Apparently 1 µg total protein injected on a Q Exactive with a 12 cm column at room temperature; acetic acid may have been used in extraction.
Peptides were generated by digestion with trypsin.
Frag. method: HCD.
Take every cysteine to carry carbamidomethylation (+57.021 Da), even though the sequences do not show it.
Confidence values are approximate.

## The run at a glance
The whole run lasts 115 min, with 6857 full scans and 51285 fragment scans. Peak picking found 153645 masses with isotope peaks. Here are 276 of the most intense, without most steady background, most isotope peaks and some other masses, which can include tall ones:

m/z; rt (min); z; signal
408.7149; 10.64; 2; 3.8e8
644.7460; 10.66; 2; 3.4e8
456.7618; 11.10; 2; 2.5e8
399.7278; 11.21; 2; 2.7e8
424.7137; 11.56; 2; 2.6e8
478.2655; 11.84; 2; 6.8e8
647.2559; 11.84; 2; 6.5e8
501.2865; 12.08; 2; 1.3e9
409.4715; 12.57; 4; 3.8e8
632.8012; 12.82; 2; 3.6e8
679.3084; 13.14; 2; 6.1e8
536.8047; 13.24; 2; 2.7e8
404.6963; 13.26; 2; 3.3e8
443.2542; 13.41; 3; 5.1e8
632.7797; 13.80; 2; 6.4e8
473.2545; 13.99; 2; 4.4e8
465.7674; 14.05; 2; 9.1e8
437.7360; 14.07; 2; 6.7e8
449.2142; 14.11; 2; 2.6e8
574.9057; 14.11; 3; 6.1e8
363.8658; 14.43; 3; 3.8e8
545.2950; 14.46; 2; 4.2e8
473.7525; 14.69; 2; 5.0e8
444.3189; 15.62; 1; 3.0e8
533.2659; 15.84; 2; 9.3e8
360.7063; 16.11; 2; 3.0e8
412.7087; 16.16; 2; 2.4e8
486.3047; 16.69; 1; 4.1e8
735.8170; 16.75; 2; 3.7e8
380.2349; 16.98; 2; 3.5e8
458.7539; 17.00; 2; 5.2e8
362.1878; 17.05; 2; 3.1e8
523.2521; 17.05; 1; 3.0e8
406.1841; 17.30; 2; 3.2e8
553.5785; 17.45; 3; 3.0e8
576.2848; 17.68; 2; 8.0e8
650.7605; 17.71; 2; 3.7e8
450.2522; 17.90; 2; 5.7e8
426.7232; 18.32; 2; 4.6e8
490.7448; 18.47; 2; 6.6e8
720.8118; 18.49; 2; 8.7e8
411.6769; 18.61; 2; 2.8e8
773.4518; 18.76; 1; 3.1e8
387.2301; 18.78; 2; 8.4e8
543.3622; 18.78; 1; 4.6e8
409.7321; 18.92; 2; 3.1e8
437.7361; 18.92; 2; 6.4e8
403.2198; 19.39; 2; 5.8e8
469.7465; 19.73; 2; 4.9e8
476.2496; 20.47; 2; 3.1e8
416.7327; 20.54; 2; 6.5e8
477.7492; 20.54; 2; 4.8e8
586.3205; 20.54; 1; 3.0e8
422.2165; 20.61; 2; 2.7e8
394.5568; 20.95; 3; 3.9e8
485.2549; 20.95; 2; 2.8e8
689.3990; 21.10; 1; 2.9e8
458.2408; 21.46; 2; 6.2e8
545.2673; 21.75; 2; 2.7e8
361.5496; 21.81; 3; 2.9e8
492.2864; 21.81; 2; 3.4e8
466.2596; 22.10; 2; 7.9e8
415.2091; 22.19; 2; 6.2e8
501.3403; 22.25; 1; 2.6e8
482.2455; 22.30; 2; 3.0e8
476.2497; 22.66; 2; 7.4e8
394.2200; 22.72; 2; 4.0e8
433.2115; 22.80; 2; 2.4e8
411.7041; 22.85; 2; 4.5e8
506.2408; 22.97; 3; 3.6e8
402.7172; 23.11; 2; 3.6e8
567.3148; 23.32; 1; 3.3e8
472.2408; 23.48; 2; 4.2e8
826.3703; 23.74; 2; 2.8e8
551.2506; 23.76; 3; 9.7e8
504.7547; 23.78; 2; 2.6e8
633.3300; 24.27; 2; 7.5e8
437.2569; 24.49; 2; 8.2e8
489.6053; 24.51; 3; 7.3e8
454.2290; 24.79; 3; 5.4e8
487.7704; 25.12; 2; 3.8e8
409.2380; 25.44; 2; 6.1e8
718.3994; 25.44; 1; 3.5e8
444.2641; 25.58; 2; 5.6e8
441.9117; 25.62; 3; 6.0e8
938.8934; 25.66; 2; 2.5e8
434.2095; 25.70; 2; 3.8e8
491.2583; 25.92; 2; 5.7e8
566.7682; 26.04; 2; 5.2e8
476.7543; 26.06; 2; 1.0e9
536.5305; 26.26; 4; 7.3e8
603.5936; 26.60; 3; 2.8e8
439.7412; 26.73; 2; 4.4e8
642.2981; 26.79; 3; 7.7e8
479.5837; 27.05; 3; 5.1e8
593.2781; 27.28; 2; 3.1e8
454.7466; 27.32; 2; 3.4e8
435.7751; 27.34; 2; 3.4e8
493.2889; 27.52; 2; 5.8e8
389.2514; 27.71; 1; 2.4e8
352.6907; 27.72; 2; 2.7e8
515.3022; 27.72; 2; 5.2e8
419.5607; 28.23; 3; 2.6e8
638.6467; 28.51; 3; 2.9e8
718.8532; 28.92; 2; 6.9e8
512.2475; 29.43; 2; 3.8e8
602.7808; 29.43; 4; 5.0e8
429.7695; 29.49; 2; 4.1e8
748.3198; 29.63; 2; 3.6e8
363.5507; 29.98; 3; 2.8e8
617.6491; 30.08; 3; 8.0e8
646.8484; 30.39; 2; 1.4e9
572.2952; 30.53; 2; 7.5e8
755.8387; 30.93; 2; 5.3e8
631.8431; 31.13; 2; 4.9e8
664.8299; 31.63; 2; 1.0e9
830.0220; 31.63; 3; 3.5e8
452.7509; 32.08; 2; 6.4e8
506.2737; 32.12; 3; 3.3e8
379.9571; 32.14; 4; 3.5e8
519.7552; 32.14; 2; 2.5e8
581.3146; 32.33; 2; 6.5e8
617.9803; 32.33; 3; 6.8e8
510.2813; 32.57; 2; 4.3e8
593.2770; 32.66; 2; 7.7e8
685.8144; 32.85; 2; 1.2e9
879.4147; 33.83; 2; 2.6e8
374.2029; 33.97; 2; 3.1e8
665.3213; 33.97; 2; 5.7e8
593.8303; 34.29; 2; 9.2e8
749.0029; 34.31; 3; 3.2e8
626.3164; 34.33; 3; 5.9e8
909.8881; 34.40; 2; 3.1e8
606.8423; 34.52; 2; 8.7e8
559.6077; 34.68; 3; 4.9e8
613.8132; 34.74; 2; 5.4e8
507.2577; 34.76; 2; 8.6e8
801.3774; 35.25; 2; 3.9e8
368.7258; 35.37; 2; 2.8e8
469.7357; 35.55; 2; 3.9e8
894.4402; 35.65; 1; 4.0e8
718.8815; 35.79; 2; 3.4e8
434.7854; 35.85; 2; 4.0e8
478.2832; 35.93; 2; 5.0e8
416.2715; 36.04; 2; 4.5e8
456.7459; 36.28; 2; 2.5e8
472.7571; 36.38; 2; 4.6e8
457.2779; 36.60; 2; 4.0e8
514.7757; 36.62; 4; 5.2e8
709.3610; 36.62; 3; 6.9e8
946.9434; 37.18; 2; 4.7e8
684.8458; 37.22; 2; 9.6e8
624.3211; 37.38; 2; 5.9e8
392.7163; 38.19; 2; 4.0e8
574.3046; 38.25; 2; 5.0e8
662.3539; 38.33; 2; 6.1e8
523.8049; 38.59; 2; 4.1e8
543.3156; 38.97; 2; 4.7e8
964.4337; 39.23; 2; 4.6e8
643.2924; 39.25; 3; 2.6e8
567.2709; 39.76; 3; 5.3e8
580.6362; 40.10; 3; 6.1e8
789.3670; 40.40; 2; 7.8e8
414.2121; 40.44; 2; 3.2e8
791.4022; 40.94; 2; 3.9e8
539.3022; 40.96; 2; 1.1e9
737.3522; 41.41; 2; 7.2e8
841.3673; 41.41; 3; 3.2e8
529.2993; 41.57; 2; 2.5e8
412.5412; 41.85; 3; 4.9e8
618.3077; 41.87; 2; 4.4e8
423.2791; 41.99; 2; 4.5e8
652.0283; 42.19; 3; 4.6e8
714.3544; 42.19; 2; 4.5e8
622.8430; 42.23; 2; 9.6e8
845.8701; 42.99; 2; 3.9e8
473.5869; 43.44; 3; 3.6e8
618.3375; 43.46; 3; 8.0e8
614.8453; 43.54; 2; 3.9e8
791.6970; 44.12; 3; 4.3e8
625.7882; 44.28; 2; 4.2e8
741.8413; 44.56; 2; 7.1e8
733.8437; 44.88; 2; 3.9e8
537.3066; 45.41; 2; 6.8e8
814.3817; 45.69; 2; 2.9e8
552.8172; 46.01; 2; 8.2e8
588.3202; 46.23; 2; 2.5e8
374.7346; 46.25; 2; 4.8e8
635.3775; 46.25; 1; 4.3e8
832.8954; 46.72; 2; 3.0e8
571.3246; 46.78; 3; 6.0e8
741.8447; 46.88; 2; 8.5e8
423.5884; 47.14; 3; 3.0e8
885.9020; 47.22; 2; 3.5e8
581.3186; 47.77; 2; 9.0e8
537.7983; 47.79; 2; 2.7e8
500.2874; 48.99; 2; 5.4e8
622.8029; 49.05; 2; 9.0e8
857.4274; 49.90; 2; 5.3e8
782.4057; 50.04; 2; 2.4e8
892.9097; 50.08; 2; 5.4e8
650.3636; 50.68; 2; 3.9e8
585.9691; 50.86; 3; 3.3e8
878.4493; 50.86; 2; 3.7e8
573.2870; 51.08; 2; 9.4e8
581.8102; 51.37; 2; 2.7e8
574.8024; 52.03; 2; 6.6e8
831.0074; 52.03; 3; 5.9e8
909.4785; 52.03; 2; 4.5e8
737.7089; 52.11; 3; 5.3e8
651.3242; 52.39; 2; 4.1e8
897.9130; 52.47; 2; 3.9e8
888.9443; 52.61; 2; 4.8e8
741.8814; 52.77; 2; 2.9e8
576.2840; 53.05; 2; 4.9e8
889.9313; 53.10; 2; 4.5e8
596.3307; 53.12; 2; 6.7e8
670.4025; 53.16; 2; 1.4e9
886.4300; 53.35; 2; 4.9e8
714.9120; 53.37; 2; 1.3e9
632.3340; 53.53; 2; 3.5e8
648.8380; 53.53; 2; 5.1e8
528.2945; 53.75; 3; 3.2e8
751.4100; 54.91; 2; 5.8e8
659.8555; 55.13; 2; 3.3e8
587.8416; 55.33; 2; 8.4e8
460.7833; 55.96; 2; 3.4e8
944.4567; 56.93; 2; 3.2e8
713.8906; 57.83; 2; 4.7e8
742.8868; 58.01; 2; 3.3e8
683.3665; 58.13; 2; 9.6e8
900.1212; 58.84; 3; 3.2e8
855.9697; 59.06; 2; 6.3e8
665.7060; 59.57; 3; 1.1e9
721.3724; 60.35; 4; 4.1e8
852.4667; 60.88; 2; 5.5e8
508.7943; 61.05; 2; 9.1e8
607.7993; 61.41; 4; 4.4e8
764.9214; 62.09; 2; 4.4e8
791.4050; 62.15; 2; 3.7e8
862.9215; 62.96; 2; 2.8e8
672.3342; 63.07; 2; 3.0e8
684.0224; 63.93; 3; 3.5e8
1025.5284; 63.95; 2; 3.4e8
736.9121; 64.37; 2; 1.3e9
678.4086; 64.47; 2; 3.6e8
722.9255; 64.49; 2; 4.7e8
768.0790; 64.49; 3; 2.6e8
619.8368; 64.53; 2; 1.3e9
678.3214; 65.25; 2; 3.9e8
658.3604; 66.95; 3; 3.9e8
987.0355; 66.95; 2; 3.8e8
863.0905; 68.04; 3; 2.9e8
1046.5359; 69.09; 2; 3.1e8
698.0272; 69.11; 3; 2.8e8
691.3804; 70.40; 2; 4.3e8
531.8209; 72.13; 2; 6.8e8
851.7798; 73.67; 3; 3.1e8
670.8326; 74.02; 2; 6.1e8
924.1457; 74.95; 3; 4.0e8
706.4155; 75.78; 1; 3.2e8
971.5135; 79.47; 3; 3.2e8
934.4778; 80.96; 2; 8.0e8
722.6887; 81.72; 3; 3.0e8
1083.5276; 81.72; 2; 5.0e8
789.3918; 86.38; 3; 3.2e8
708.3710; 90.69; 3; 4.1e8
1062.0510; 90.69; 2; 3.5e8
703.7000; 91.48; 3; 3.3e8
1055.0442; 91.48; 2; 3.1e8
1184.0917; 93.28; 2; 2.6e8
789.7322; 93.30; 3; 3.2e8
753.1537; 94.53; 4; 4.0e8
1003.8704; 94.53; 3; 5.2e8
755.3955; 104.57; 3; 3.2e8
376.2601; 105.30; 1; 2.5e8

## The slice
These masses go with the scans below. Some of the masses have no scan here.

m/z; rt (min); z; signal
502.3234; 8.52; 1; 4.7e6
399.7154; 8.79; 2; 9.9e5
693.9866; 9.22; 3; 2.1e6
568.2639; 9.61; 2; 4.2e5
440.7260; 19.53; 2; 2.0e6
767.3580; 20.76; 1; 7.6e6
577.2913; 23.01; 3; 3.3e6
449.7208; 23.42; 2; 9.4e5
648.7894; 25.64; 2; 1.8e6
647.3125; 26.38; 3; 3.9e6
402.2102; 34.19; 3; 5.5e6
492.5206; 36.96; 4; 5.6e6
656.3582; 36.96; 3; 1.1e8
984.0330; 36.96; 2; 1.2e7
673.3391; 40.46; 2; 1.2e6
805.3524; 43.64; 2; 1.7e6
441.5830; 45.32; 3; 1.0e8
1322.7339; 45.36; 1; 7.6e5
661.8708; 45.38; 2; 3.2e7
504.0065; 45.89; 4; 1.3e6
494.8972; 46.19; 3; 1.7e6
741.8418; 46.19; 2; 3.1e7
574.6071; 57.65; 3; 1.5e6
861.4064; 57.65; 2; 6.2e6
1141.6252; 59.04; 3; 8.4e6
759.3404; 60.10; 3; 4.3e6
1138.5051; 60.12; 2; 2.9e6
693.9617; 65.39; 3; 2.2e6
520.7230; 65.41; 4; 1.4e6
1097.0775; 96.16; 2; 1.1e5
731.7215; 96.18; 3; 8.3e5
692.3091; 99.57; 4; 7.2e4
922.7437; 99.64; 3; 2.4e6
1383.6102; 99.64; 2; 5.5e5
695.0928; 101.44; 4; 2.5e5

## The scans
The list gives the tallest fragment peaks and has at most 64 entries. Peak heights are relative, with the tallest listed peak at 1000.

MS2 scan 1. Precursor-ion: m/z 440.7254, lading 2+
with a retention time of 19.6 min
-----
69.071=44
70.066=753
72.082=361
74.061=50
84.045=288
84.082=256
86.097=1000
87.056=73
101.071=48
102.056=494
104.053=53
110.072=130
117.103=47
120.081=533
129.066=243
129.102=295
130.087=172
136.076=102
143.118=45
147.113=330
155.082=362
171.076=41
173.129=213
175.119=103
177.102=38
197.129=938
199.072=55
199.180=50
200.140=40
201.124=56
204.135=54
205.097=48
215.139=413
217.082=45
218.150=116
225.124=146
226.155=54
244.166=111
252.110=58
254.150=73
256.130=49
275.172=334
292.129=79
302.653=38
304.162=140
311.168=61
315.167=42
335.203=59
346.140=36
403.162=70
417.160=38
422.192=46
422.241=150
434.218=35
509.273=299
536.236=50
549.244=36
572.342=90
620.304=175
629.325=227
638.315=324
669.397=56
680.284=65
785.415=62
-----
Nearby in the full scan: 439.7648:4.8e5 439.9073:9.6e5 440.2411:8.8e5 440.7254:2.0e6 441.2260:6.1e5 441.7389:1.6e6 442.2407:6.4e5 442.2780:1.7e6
Peaks accounted for: 147.113 y1 +K; 218.150 y2 +A; 275.172 y3 +G; 422.241 y4 +F; 509.273 y5 +S; 638.315 y6 +E; 129.102 y1-H2O; 130.087 y1-NH3; 200.140 y2-H2O; 201.124 y2-NH3; 620.304 y6-H2O; 225.124 b2-H2O; 102.056 a1; 215.139 a2; 101.071 int(GA-CO); 129.066 int(GA); 177.102 int(FG-CO); 199.072 int(ES-H2O); 205.097 int(FG); 217.082 int(ES); 292.129 int(SFG); 84.045 E-H2O immonium; 84.082 K-NH3 immonium; 86.097 L/I immonium; 120.081 F immonium
Assignment: EIESFGAK - 99%

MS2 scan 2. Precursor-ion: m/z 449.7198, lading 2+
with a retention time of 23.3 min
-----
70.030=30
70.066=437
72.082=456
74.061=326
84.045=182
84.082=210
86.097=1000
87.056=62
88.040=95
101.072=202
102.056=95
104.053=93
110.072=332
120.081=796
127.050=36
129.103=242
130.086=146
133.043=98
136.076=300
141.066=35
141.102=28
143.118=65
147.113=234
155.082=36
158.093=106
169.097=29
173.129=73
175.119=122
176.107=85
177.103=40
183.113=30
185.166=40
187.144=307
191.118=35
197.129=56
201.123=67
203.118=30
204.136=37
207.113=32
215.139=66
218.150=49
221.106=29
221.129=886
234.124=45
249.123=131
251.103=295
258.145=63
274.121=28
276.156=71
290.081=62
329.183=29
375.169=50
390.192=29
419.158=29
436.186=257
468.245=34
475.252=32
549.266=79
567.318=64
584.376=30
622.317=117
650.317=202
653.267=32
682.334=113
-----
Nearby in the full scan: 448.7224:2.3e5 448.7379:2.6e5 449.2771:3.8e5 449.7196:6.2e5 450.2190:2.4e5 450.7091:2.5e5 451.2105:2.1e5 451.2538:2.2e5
Peaks accounted for: 147.113 y1 +K; 276.156 y2 +E; 436.186 y3 +C; 549.266 y4 +I; 650.317 y5 +T; 249.123 b2 +TF; 129.103 y1-H2O; 130.086 y1-NH3; 258.145 y2-H2O; 419.158 y3-NH3; 390.192 y6-H2O 2+; 74.061 a1; 221.129 a2; 187.144 int(TI-CO); 197.129 int(TI-H2O); 215.139 int(TI); 274.121 int(IC); 290.081 int(CE); 375.169 int(TIC); 84.045 E-H2O immonium; 84.082 K-NH3 immonium; 86.097 L/I immonium; 102.056 E immonium; 120.081 F immonium; 133.043 C(cam) immonium
Assignment: TFTICEK - 99%

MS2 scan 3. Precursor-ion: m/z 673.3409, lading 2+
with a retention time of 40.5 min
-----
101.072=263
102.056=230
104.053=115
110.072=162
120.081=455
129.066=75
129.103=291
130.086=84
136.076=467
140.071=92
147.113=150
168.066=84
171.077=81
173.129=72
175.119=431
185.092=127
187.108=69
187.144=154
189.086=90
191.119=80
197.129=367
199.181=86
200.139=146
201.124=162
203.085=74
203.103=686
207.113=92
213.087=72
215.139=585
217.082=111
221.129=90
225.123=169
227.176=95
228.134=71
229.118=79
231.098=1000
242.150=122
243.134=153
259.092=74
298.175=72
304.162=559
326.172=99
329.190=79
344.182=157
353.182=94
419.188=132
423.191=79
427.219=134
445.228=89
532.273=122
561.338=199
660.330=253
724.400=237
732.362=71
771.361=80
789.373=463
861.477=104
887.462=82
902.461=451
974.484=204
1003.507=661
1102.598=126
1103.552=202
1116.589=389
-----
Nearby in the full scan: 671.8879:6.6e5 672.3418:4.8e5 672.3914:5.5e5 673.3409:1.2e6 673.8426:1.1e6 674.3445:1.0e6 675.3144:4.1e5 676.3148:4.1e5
Peaks accounted for: 175.119 y1 +R; 561.338 y5; 724.400 y6 +Y; 887.462 y7 +Y; 243.134 b2 +EL; 225.123 b2-H2O; 102.056 a1; 215.139 a2; 344.182 a3; 136.076 Y immonium
Assignment: ELESYYTATIR - 90%

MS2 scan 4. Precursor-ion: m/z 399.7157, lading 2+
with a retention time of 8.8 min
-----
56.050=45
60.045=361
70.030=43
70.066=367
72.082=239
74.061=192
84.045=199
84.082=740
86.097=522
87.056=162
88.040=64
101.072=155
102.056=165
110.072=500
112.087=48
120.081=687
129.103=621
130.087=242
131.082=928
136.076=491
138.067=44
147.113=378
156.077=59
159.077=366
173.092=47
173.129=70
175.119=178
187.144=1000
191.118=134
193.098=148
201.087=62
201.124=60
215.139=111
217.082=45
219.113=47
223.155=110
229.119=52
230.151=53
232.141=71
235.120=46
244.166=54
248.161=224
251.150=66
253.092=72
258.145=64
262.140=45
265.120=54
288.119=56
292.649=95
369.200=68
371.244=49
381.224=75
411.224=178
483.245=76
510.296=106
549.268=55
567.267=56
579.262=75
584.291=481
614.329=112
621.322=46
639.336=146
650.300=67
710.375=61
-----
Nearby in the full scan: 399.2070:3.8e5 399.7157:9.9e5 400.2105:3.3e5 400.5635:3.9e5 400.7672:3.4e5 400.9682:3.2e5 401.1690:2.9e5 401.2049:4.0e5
Peaks accounted for: 175.119 y1 +R; 232.141 y2 +G; 369.200 y3 +H; 483.245 y4 +N; 584.291 y5 +T; 292.649 y5 2+; 215.139 b2 +TI; 567.267 y5-NH3; 74.061 a1; 187.144 a2; 86.097 L/I immonium; 87.056 N immonium; 110.072 H immonium; 112.087 R-NH3 immonium
Assignment: TITNHGR - 75%

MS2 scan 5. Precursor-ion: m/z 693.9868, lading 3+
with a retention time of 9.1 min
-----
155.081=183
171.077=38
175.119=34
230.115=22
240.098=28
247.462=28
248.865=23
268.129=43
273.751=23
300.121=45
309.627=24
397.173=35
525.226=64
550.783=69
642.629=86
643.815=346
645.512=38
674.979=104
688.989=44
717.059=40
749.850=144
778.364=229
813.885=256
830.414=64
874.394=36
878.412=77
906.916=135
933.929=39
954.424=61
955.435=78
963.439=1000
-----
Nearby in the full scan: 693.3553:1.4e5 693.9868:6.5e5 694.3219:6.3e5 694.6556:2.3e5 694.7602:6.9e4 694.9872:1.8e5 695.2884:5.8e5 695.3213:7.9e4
Peaks accounted for: 175.119 y1 +R; 830.414 y8; 550.783 y11 2+ +GGR; 643.815 y13 2+ +GE; 749.850 y15 2+ +PD; 778.364 y16 2+ +G; 813.885 y17 2+ +A; 878.412 y18 2+ +E; 906.916 y19 2+ +G; 963.439 y20 2+ +P(ox); 642.629 y20 3+; 674.979 y21 3+ +P; 155.081 b2 +GP; 268.129 b3 +P(ox); 525.226 b6 +GEA; 954.424 y20-H2O 2+; 171.077 int(P(ox)G); 230.115 int(QT); 300.121 int(P(ox)GE); 397.173 int(PP(ox)GE)
Assignment: GPP(ox)GEAGPDGEGGRP(ox)GQAGQTR - 40%

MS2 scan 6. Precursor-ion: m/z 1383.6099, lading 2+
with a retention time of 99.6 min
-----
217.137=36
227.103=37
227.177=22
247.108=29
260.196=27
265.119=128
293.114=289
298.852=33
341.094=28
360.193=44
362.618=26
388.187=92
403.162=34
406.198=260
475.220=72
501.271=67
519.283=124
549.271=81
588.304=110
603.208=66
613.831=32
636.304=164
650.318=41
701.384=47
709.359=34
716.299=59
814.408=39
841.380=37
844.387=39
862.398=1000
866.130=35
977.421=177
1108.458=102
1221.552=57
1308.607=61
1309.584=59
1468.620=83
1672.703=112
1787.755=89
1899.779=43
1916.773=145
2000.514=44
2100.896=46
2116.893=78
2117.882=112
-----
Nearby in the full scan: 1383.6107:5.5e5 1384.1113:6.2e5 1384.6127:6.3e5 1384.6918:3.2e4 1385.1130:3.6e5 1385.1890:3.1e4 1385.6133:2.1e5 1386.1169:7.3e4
Peaks accounted for: 260.196 y2 +LK; 549.271 y4 +CE; 636.304 y5 +S; 862.398 y7 +PE; 977.421 y8 +D; 1108.458 y9 +M; 1221.552 y10 +L; 1468.620 y12 +CS; 1672.703 y14 +GF; 1916.773 y16 +ED; 2116.893 y18 +SI; 293.114 b2 +EY; 406.198 b3 +I; 519.283 b4 +L; 650.318 b5 +M; 844.387 y7-H2O; 388.187 b3-H2O; 501.271 b4-H2O; 265.119 a2; 227.103 int(PE); 227.177 int(IL); 603.208 int(PESCE); 2117.882 y18 M+1
Assignment: EYILMSIEDGFCSLMDPESCELK - 99%

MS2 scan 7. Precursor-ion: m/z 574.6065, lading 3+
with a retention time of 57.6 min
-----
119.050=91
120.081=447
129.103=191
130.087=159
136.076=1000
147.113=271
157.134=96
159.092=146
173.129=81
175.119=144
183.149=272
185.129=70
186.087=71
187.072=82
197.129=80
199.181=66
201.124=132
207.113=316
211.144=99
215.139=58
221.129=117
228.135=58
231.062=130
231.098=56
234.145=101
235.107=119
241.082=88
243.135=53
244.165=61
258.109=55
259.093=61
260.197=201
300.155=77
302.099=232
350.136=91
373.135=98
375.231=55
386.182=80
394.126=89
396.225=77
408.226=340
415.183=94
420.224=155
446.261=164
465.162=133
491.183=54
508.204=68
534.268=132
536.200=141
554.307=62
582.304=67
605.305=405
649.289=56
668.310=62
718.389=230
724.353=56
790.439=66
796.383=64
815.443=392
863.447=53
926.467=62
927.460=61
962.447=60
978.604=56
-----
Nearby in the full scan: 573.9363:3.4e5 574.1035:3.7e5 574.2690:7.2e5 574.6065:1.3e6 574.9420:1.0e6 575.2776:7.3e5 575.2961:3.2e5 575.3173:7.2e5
Peaks accounted for: 147.113 y1 +K; 234.145 y2 +S; 420.224 y3 +W; 534.268 y4 +N; 605.305 y5 +A; 718.389 y6 +L; 815.443 y7 +P; 408.226 y7 2+; 235.107 b2 +AY; 350.136 b3 +D; 465.162 b4 +D; 536.200 b5 +A; 649.289 b6 +I; 129.103 y1-H2O; 130.087 y1-NH3; 926.467 y8-H2O; 927.460 y8-NH3; 207.113 a2; 508.204 a5; 157.134 int(AI-CO); 183.149 int(PL-CO); 185.129 int(AI); 186.087 int(AN); 187.072 int(DA); 211.144 int(PL); 215.139 int(IE-CO); 231.062 int(DD); 231.098 int(EE-CO); 241.082 int(EE-H2O); 243.135 int(IE); 259.093 int(EE); 300.155 int(DAI); 302.099 int(DDA); 394.126 int(YDD); 396.225 int(PLAN); 415.183 int(DDAI); 582.304 int(PLANW); 136.076 Y immonium; 159.092 W immonium
Assignment: AYDDAIEEPLANWSK - 99%

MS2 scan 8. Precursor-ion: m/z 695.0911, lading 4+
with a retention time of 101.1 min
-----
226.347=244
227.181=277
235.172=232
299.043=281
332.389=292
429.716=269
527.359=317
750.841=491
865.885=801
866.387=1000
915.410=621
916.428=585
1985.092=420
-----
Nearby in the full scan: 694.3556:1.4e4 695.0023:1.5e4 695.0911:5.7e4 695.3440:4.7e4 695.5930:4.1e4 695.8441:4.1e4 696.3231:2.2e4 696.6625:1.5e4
Peaks accounted for: 750.841 y11 2+; 865.885 y13 2+ +TE; 915.410 y14 2+ +V; 866.387 y13 2+ M+1
Assignment: IENTLTYIVTELDEMEREEFFR - 60%

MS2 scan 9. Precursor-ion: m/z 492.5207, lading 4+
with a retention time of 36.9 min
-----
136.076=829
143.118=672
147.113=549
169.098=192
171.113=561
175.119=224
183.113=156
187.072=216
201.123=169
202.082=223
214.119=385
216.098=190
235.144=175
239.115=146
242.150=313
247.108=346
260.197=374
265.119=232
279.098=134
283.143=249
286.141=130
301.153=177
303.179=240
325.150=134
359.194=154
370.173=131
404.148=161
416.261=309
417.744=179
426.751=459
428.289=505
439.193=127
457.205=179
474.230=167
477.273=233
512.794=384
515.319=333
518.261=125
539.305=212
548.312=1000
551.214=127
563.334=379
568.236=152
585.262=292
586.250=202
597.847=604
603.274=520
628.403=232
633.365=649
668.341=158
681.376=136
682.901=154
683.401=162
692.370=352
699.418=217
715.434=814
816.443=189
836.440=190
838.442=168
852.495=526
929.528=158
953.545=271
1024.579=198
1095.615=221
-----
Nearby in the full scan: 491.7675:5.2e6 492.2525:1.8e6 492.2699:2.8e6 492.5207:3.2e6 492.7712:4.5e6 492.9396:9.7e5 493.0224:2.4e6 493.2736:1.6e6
Peaks accounted for: 147.113 y1 +K; 260.197 y2 +L; 428.289 y4 +PA; 515.319 y5 +S; 628.403 y6 +L; 715.434 y7 +S; 852.495 y8 +H; 426.751 y8 2+; 953.545 y9 +T; 477.273 y9 2+; 1024.579 y10 +A; 512.794 y10 2+; 1095.615 y11 +A; 548.312 y11 2+; 597.847 y12 2+ +V; 633.365 y13 2+ +A; 682.901 y14 2+ +V; 214.119 b2 +VN; 301.153 b3 +S; 603.274 b6 +SSQ; 417.744 y8-H2O 2+; 539.305 y11-H2O 2+; 283.143 b3-H2O; 370.173 b4-H2O; 457.205 b5-H2O; 585.262 b6-H2O; 586.250 b6-NH3; 143.118 int(VA-CO); 169.098 int(PA); 171.113 int(VA); 183.113 int(SL-H2O); 201.123 int(SL); 202.082 int(NS); 216.098 int(SQ); 239.115 int(TH); 242.150 int(AVA); 683.401 y14 2+ M+1
Assignment: VNSSSQVAVAATHSLSPALK - 99%

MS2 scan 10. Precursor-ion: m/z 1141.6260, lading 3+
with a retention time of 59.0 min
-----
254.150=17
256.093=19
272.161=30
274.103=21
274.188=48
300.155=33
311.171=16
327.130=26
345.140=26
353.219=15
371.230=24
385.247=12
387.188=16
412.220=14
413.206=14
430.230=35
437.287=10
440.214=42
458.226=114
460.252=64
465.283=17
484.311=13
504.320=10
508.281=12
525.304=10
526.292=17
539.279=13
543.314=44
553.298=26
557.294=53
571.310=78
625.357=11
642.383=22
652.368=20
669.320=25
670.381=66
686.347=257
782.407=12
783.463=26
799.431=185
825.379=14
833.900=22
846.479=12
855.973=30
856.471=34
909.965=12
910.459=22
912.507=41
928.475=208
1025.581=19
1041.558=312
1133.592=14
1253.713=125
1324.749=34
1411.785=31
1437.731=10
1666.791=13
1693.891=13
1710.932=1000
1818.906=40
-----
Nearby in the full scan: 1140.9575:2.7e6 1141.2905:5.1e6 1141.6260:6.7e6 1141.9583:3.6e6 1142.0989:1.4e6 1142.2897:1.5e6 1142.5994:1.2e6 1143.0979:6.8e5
Peaks accounted for: 553.298 b6; 799.431 b8 +FV; 912.507 b9 +I; 1041.558 b10 +E; 525.304 a6
Assignment: AEPLAAFVIESGLFISGRNGEASIPSAHINLLK as its M+1 isotope - 50%

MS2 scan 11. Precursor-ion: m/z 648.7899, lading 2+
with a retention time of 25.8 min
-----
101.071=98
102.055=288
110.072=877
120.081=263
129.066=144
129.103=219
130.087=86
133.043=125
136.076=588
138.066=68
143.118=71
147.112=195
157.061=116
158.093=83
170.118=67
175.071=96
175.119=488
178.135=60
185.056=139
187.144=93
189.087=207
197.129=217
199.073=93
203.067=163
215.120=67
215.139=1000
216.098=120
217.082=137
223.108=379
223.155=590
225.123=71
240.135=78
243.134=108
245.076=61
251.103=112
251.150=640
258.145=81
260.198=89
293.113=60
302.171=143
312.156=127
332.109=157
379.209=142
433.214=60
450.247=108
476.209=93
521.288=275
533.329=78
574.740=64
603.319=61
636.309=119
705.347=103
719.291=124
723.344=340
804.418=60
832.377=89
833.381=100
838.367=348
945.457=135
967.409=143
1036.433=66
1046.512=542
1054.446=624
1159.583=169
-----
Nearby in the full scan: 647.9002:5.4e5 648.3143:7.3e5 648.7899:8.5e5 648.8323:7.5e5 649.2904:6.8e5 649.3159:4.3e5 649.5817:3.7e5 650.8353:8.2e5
Peaks accounted for: 175.119 y1 +R; 379.209 y3 +GF; 450.247 y4 +A; 521.288 y5 +A; 636.309 y6 +D; 723.344 y7 +S; 838.367 y8 +D; 967.409 y9 +E; 1054.446 y10 +S; 243.134 b2 +EI; 158.093 y1-NH3; 1036.433 y10-H2O; 225.123 b2-H2O; 312.156 b3-H2O; 102.055 a1; 215.139 a2; 302.171 a3; 332.109 int(SED); 120.081 F immonium
Assignment: EISEDSDAAGFR - 99%

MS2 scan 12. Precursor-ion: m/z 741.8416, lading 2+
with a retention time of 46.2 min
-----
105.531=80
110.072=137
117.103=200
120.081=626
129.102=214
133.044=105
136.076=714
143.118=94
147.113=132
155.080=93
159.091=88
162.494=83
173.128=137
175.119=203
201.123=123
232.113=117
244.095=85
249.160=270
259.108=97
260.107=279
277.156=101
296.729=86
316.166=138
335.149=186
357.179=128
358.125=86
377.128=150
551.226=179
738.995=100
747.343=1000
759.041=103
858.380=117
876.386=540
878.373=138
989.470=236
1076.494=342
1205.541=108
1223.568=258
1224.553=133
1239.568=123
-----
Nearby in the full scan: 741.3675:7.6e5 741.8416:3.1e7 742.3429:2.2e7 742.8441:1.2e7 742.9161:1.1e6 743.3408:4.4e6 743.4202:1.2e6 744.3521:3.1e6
Peaks accounted for: 175.119 y1 +R; 335.149 y2 +C; 551.226 y4 +SE; 747.343 y6 +PV; 876.386 y7 +E; 989.470 y8 +I; 1076.494 y9 +S; 1223.568 y10 +F; 260.107 b2 +VC; 858.380 y7-H2O; 232.113 a2; 173.128 int(SI-CO); 201.123 int(SI); 120.081 F immonium; 133.044 C(cam) immonium
Assignment: VCFSIEPVSECR - 99%

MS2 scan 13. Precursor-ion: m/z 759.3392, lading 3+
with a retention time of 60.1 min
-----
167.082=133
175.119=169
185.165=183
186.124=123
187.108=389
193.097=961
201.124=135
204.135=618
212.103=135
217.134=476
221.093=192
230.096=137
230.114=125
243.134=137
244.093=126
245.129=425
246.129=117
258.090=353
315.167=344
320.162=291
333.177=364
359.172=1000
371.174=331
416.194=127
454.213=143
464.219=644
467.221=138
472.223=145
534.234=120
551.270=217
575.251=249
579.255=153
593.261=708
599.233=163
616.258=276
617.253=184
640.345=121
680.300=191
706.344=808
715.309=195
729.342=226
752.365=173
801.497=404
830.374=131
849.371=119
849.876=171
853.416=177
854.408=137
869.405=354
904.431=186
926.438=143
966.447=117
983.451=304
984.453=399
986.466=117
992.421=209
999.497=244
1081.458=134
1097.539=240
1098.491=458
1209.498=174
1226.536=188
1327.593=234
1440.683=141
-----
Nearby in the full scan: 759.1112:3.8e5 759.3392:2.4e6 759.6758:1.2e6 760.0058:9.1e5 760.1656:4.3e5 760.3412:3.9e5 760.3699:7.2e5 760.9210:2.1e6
Peaks accounted for: 204.135 y2 +GK; 333.177 y3 +E; 464.219 y4 +M; 593.261 y5 +E; 706.344 y6 +L; 869.405 y7 +Y; 983.451 y8 +N; 1098.491 y9 +D; 1226.536 y10 +Q; 1327.593 y11 +T; 1440.683 y12 +L; 849.371 y14 2+ +PC; 221.093 b2 +GY; 579.255 b5 +PFN; 186.124 y2-H2O; 187.108 y2-NH3; 315.167 y3-H2O; 575.251 y5-H2O; 1081.458 y9-NH3; 1209.498 y10-NH3; 193.097 a2; 212.103 int(NP); 217.134 int(PF-CO); 230.096 int(PC-CO); 230.114 int(TQ); 243.134 int(LE); 244.093 int(QD); 245.129 int(PF); 258.090 int(PC); 359.172 int(PFN); 371.174 int(PCL); 472.223 int(PCLT); 616.258 int(PFNPC); 715.309 int(PCLTQD); 729.342 int(PFNPCL); 849.876 y14 2+ M+1
Assignment: GYPFNPCLTQDNYLEMEGK - 99%

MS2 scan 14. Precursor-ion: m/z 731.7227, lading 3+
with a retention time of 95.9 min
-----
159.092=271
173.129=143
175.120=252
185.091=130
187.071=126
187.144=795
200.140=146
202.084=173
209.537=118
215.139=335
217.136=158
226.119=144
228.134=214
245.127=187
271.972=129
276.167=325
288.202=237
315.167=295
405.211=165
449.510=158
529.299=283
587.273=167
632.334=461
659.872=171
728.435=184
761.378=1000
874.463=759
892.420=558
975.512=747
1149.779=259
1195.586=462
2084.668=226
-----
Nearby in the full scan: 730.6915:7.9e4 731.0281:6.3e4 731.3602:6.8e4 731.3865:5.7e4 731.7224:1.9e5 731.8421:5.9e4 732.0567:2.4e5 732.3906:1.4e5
Peaks accounted for: 175.120 y1 +R; 276.167 y2 +T; 405.211 y3 +E; 632.334 y5 +NI; 761.378 y6 +E; 874.463 y7 +I; 975.512 y8 +T; 1195.586 y10 +GY; 215.139 b2 +TL; 529.299 b5 +SNL; 187.144 a2; 200.140 int(NL-CO); 202.084 int(SN); 228.134 int(NL); 315.167 int(LSN)
Assignment: TLSNLIENLGYTIENIETR - 99%

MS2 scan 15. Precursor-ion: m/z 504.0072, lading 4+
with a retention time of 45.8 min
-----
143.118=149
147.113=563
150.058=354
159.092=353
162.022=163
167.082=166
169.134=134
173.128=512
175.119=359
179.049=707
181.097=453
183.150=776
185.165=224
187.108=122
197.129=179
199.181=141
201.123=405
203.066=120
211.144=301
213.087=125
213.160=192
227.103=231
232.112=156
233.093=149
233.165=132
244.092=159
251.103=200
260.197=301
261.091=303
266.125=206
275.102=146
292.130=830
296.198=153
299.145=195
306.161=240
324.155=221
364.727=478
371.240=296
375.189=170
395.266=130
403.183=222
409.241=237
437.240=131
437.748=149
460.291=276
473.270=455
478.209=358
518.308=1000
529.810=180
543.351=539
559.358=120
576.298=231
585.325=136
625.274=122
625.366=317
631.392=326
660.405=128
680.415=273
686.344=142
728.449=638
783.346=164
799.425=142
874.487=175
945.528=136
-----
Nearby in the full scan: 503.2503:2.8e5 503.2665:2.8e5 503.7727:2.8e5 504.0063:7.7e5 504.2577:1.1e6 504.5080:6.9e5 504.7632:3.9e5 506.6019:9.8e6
Peaks accounted for: 147.113 y1 +K; 260.197 y2 +I; 543.351 y5 +PSV; 680.415 y6 +H; 409.241 y7 2+ +H; 874.487 y8 +G; 437.748 y8 2+; 945.528 y9 +A; 473.270 y9 2+; 529.810 y10 2+ +I; 292.130 b2 +YQ; 478.209 b3 +W; 625.274 b4 +F; 585.325 y11-NH3 2+; 275.102 b2-NH3; 266.125 int(AGH); 403.183 int(AGHH); 159.092 W immonium
Assignment: YQWFSDQIAGHHPSVIK - 99%

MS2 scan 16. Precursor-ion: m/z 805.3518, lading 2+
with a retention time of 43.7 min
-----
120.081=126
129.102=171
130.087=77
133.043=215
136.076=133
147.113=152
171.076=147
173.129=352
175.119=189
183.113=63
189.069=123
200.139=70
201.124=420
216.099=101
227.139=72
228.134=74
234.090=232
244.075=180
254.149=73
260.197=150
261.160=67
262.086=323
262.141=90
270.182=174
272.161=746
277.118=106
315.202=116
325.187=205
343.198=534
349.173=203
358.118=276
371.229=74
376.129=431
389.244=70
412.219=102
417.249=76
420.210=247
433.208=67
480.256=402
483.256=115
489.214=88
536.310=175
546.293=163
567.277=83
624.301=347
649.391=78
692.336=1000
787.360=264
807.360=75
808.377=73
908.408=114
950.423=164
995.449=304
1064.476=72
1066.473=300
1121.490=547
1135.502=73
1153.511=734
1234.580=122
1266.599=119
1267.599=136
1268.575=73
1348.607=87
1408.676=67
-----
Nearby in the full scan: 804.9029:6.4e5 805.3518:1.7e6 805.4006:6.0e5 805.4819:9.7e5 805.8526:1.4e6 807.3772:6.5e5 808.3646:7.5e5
Peaks accounted for: 147.113 y1 +K; 262.141 y2 +D; 349.173 y3 +S; 420.210 y4 +A; 567.277 y5 +F; 624.301 y6 +G; 787.360 y7 +Y; 950.423 y8 +Y; 1064.476 y9 +N; 1121.490 y10 +G; 1234.580 y11 +L; 1348.607 y12 +N; 262.086 b2 +CT; 376.129 b3 +N; 489.214 b4 +L; 129.102 y1-H2O; 130.087 y1-NH3; 244.075 b2-H2O; 358.118 b3-H2O; 133.043 a1; 234.090 a2; 120.081 F immonium; 136.076 Y immonium
Assignment: CTNLGNYYGFASDK - 99%
Likely co-fragmented peptide: SIAAISASTDPDSFAR (2+, m/z 804.90): 175.119 y1; 201.124 b2; 272.161 b3; 343.198 b4; 480.256 y4; 692.336 y6; 807.360 y7; 908.408 y8; 995.449 y9; 1153.511 y11; 1266.599 y12; 1408.676 y14

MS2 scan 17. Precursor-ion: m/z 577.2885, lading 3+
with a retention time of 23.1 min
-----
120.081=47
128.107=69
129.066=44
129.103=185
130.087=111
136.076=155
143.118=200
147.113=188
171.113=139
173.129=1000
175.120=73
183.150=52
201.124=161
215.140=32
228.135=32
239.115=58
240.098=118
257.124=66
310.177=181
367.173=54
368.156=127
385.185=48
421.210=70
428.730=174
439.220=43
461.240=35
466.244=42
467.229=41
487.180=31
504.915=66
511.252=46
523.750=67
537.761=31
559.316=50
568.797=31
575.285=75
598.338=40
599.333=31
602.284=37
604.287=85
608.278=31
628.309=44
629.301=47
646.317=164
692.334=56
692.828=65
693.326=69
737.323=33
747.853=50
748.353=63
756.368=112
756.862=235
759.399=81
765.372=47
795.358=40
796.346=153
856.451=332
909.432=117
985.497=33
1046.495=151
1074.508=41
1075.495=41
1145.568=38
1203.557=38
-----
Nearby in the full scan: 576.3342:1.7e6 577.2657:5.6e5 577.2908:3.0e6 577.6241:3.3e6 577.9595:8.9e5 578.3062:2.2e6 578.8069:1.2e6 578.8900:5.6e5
Peaks accounted for: 147.113 y1 +K; 310.177 y2 +Y; 439.220 y3 +E; 796.346 y6 +NQD; 909.432 y7 +L; 1046.495 y8 +H; 523.750 y8 2+; 1145.568 y9 +V; 765.372 y12 2+ +QQQ; 201.124 b2 +TV; 129.103 y1-H2O; 130.087 y1-NH3; 421.210 y3-H2O; 628.309 y10-H2O 2+; 692.334 y11-H2O 2+; 692.828 y11-NH3 2+; 756.368 y12-H2O 2+; 756.862 y12-NH3 2+; 173.129 a2; 228.135 int(VQ); 257.124 int(QQ); 385.185 int(QQQ); 487.180 int(NQDE); 136.076 Y immonium; 693.326 y11-NH3 2+ M+1
Assignment: TVQQQVHLNQDEYK - 99%

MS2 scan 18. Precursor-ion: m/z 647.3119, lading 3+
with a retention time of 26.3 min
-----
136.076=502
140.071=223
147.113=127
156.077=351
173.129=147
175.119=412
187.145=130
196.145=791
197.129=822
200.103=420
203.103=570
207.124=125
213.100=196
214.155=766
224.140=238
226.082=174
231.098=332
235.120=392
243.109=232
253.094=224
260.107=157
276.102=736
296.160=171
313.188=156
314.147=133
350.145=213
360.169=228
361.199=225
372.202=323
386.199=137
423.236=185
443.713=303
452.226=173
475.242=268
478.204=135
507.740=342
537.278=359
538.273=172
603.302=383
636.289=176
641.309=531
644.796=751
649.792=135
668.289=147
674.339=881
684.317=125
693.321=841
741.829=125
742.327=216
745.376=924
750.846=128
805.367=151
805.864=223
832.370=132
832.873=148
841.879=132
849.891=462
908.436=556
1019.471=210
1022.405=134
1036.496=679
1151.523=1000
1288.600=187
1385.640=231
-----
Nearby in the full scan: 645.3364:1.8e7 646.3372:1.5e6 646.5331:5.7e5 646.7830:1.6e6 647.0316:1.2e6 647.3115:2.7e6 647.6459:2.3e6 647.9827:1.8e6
Peaks accounted for: 175.119 y1 +R; 361.199 y2 +W; 475.242 y3 +N; 603.302 y4 +Q; 674.339 y5 +A; 745.376 y6 +A; 908.436 y7 +Y; 1036.496 y8 +Q; 1151.523 y9 +D; 644.796 y10 2+ +H; 1385.640 y11 +P; 693.321 y11 2+; 849.891 y14 2+ +AQN; 313.188 b3 +QIA; 1019.471 y8-NH3; 636.289 y10-NH3 2+; 684.317 y11-H2O 2+; 741.829 y12-NH3 2+; 805.367 y13-H2O 2+; 805.864 y13-NH3 2+; 224.140 b2-H2O; 296.160 b3-NH3; 423.236 b4-H2O; 537.278 b5-H2O; 386.199 b7-H2O 2+; 443.713 b8-H2O 2+; 507.740 b9-H2O 2+; 214.155 a2; 641.309 parent-H2O 3+; 200.103 int(AQ); 207.124 int(PH-CO); 235.120 int(PH); 243.109 int(QN); 253.094 int(HD); 314.147 int(AQN); 350.145 int(PHD); 478.204 int(PHDQ); 136.076 Y immonium; 742.327 y12-NH3 2+ M+1
Assignment: QIAQNPHDQYAAQNWR - 99%

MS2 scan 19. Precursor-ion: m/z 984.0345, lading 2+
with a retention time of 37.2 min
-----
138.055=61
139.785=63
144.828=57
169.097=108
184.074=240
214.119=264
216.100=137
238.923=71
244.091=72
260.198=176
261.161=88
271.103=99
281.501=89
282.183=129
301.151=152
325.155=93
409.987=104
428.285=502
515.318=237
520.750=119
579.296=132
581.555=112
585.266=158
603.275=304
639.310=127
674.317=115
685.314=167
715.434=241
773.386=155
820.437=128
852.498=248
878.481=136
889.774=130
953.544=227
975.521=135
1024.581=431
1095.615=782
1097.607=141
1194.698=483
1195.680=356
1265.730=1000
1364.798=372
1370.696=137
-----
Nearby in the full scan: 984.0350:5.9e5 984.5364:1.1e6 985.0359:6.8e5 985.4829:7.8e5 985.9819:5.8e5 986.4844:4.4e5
The same neutral mass as scan 9, at another charge and at about the same time. Recurring here: that scan's y2, y4, y5, y7, y8, y9, y10 and y11.
Peaks accounted for: 260.198 y2 +LK; 428.285 y4 +PA; 515.318 y5 +S; 715.434 y7 +SL; 852.498 y8 +H; 953.544 y9 +T; 1024.581 y10 +A; 1095.615 y11 +A; 1194.698 y12 +V; 1265.730 y13 +A; 1364.798 y14 +V; 214.119 b2 +VN; 301.151 b3 +S; 603.275 b6 +SSQ; 773.386 b8 +VA; 585.266 b6-H2O; 685.314 b7-NH3; 975.521 parent-NH3 2+; 169.097 int(PA); 216.100 int(SQ); 282.183 int(PAL)
Assignment: VNSSSQVAVAATHSLSPALK - 99%

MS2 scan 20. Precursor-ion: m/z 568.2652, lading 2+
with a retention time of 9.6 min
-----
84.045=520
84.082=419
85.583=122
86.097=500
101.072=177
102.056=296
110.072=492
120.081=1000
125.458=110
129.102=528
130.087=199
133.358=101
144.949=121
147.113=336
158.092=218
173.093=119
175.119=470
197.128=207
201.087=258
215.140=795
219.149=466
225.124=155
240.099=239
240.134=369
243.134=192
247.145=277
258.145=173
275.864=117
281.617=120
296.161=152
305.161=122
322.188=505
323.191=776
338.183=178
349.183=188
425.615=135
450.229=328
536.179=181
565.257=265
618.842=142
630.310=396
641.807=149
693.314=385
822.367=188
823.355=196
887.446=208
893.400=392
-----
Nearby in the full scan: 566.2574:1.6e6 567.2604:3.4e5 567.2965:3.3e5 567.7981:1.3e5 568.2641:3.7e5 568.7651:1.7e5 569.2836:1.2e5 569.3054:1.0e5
Peaks accounted for: 175.119 y1 +R; 349.183 y3 +SS; 450.229 y4 +T; 565.257 y5 +D; 693.314 y6 +Q; 822.367 y7 +E; 893.400 y8 +A; 243.134 b2 +EL; 158.092 y1-NH3; 225.124 b2-H2O; 296.161 b3-H2O; 102.056 a1; 215.140 a2; 84.045 E-H2O immonium; 86.097 L/I immonium; 101.072 Q immonium
Assignment: ELAEQDTSSR - 99%

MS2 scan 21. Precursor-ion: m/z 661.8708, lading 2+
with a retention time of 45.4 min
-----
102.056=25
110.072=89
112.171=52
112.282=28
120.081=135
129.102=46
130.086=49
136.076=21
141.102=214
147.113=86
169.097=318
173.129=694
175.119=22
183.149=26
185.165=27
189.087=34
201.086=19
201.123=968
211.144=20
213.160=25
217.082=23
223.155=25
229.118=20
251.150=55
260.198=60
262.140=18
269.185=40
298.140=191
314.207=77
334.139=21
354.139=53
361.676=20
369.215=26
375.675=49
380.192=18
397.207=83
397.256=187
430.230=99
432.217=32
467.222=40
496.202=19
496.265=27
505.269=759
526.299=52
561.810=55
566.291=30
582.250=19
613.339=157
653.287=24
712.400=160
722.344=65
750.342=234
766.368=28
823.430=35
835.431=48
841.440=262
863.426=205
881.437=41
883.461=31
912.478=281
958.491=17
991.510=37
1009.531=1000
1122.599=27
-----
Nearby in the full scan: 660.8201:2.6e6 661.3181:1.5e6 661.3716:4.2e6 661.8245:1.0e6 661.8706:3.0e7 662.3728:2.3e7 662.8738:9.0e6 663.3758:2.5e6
Peaks accounted for: 147.113 y1 +K; 260.198 y2 +L; 397.256 y3 +H; 526.299 y4 +E; 712.400 y6 +VS; 841.440 y7 +E; 912.478 y8 +A; 1009.531 y9 +P; 505.269 y9 2+; 561.810 y10 2+ +I; 201.123 b2 +SL; 314.207 b3 +I; 129.102 y1-H2O; 130.086 y1-NH3; 823.430 y7-H2O; 496.265 y9-H2O 2+; 173.129 a2; 141.102 int(PA-CO); 169.097 int(PA); 183.149 int(IP-CO); 189.087 int(SE-CO); 201.086 int(AE); 211.144 int(IP); 217.082 int(SE); 223.155 int(HL-CO); 229.118 int(EV); 251.150 int(HL); 298.140 int(PAE); 354.139 int(SEH); 380.192 int(EHL); 397.207 int(PAEV); 467.222 int(SEHL); 102.056 E immonium; 110.072 H immonium
Assignment: SLIPAEVSEHLK - 99%

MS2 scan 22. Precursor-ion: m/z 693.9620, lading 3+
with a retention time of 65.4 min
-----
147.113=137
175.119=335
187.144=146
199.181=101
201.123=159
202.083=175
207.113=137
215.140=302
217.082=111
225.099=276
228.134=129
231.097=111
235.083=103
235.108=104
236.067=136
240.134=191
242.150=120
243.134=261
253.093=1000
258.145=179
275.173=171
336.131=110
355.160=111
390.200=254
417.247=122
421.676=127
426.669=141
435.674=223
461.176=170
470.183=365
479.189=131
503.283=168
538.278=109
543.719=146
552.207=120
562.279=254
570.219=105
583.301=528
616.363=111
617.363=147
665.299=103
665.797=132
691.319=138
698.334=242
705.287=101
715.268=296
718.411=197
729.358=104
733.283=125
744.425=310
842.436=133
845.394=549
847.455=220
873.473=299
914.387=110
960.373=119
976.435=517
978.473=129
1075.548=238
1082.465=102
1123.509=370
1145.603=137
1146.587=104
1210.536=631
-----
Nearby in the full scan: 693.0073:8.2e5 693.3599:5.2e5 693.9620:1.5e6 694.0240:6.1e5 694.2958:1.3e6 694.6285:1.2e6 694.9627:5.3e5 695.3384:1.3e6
Peaks accounted for: 175.119 y1 +R; 583.301 y4 +NFF; 698.334 y5 +D; 845.394 y6 +F; 976.435 y7 +M; 1123.509 y8 +F; 1210.536 y9 +S; 914.387 y14 2+; 253.093 b2 +DH; 570.219 b5 +TES; 733.283 b6 +Y; 435.674 b7 2+ +H; 479.189 b8 2+ +S; 665.299 y10-H2O 2+; 235.083 b2-H2O; 336.131 b3-H2O; 552.207 b5-H2O; 715.268 b6-H2O; 426.669 b7-H2O 2+; 470.183 b8-H2O 2+; 543.719 b9-H2O 2+; 225.099 a2; 705.287 a6; 207.113 int(SF-CO); 217.082 int(ES); 231.097 int(TE); 235.108 int(SF); 665.797 y10-H2O 2+ M+1
Assignment: DHTESYHSFMFDNFFR - 99%

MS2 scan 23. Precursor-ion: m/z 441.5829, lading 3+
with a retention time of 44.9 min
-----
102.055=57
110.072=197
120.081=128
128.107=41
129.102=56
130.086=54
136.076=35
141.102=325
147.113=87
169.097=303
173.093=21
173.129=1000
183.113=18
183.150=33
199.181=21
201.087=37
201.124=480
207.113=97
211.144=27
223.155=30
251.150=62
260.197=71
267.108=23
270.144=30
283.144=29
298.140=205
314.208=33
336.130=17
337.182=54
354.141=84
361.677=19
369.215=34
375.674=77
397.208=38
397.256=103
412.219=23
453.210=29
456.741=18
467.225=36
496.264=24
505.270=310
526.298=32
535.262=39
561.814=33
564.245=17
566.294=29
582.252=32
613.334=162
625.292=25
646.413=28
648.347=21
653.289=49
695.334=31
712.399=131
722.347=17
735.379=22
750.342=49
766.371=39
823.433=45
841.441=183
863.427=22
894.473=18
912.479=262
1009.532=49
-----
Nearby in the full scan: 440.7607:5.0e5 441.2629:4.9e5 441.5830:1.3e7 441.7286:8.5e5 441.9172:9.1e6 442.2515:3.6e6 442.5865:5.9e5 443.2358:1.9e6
Same neutral mass as scan 21, in a different charge state. The peaks in common include scan 21's y3, y4, y6, y7, y8, y9, y9 2+ and y10 2+.
Peaks accounted for: 147.113 y1 +K; 260.197 y2 +L; 397.256 y3 +H; 526.298 y4 +E; 613.334 y5 +S; 712.399 y6 +V; 841.441 y7 +E; 912.479 y8 +A; 456.741 y8 2+; 1009.532 y9 +P; 505.270 y9 2+; 337.182 y9 3+; 561.814 y10 2+ +I; 201.124 b2 +SL; 314.208 b3 +I; 129.102 y1-H2O; 130.086 y1-NH3; 823.433 y7-H2O; 412.219 y7-H2O 2+; 894.473 y8-H2O; 496.264 y9-H2O 2+; 183.113 b2-H2O; 173.129 a2; 141.102 int(PA-CO); 169.097 int(PA); 173.093 int(AE-CO); 183.150 int(IP-CO); 201.087 int(AE); 211.144 int(IP); 223.155 int(HL-CO); 251.150 int(HL); 267.108 int(EH); 298.140 int(PAE); 336.130 int(SEH-H2O); 354.141 int(SEH); 397.208 int(PAEV); 453.210 int(VSEH); 467.225 int(SEHL); 102.055 E immonium; 110.072 H immonium
Assignment: SLIPAEVSEHLK - 99%

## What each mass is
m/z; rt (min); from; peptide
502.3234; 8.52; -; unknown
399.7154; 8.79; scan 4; TITNHGR (uncertain)
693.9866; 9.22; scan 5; GPP(ox)GEAGPDGEGGRP(ox)GQAGQTR (only a guess)
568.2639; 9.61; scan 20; ELAEQDTSSR
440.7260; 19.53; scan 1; EIESFGAK
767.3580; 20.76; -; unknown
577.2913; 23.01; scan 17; TVQQQVHLNQDEYK
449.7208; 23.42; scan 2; TFTICEK
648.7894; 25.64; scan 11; EISEDSDAAGFR
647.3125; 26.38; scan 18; QIAQNPHDQYAAQNWR
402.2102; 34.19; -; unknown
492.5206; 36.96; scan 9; VNSSSQVAVAATHSLSPALK
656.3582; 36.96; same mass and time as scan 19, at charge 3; VNSSSQVAVAATHSLSPALK
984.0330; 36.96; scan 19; VNSSSQVAVAATHSLSPALK
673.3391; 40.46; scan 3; ELESYYTATIR
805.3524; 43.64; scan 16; CTNLGNYYGFASDK
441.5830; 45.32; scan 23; SLIPAEVSEHLK
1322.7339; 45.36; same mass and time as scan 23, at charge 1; SLIPAEVSEHLK
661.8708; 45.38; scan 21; SLIPAEVSEHLK
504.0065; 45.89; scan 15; YQWFSDQIAGHHPSVIK
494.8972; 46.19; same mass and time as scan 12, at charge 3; VCFSIEPVSECR
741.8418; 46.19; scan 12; VCFSIEPVSECR
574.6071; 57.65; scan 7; AYDDAIEEPLANWSK
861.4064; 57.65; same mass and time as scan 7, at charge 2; AYDDAIEEPLANWSK
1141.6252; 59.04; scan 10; AEPLAAFVIESGLFISGRNGEASIPSAHINLLK as its M+1 isotope (uncertain)
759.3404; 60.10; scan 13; GYPFNPCLTQDNYLEMEGK
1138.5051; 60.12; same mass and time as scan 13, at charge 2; GYPFNPCLTQDNYLEMEGK
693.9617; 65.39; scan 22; DHTESYHSFMFDNFFR
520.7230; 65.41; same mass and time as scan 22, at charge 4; DHTESYHSFMFDNFFR
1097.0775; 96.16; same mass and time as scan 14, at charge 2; TLSNLIENLGYTIENIETR
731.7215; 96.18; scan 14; TLSNLIENLGYTIENIETR
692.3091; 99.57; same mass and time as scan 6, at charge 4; EYILMSIEDGFCSLMDPESCELK
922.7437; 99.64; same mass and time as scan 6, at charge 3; EYILMSIEDGFCSLMDPESCELK
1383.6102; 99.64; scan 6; EYILMSIEDGFCSLMDPESCELK
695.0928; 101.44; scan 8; IENTLTYIVTELDEMEREEFFR (uncertain)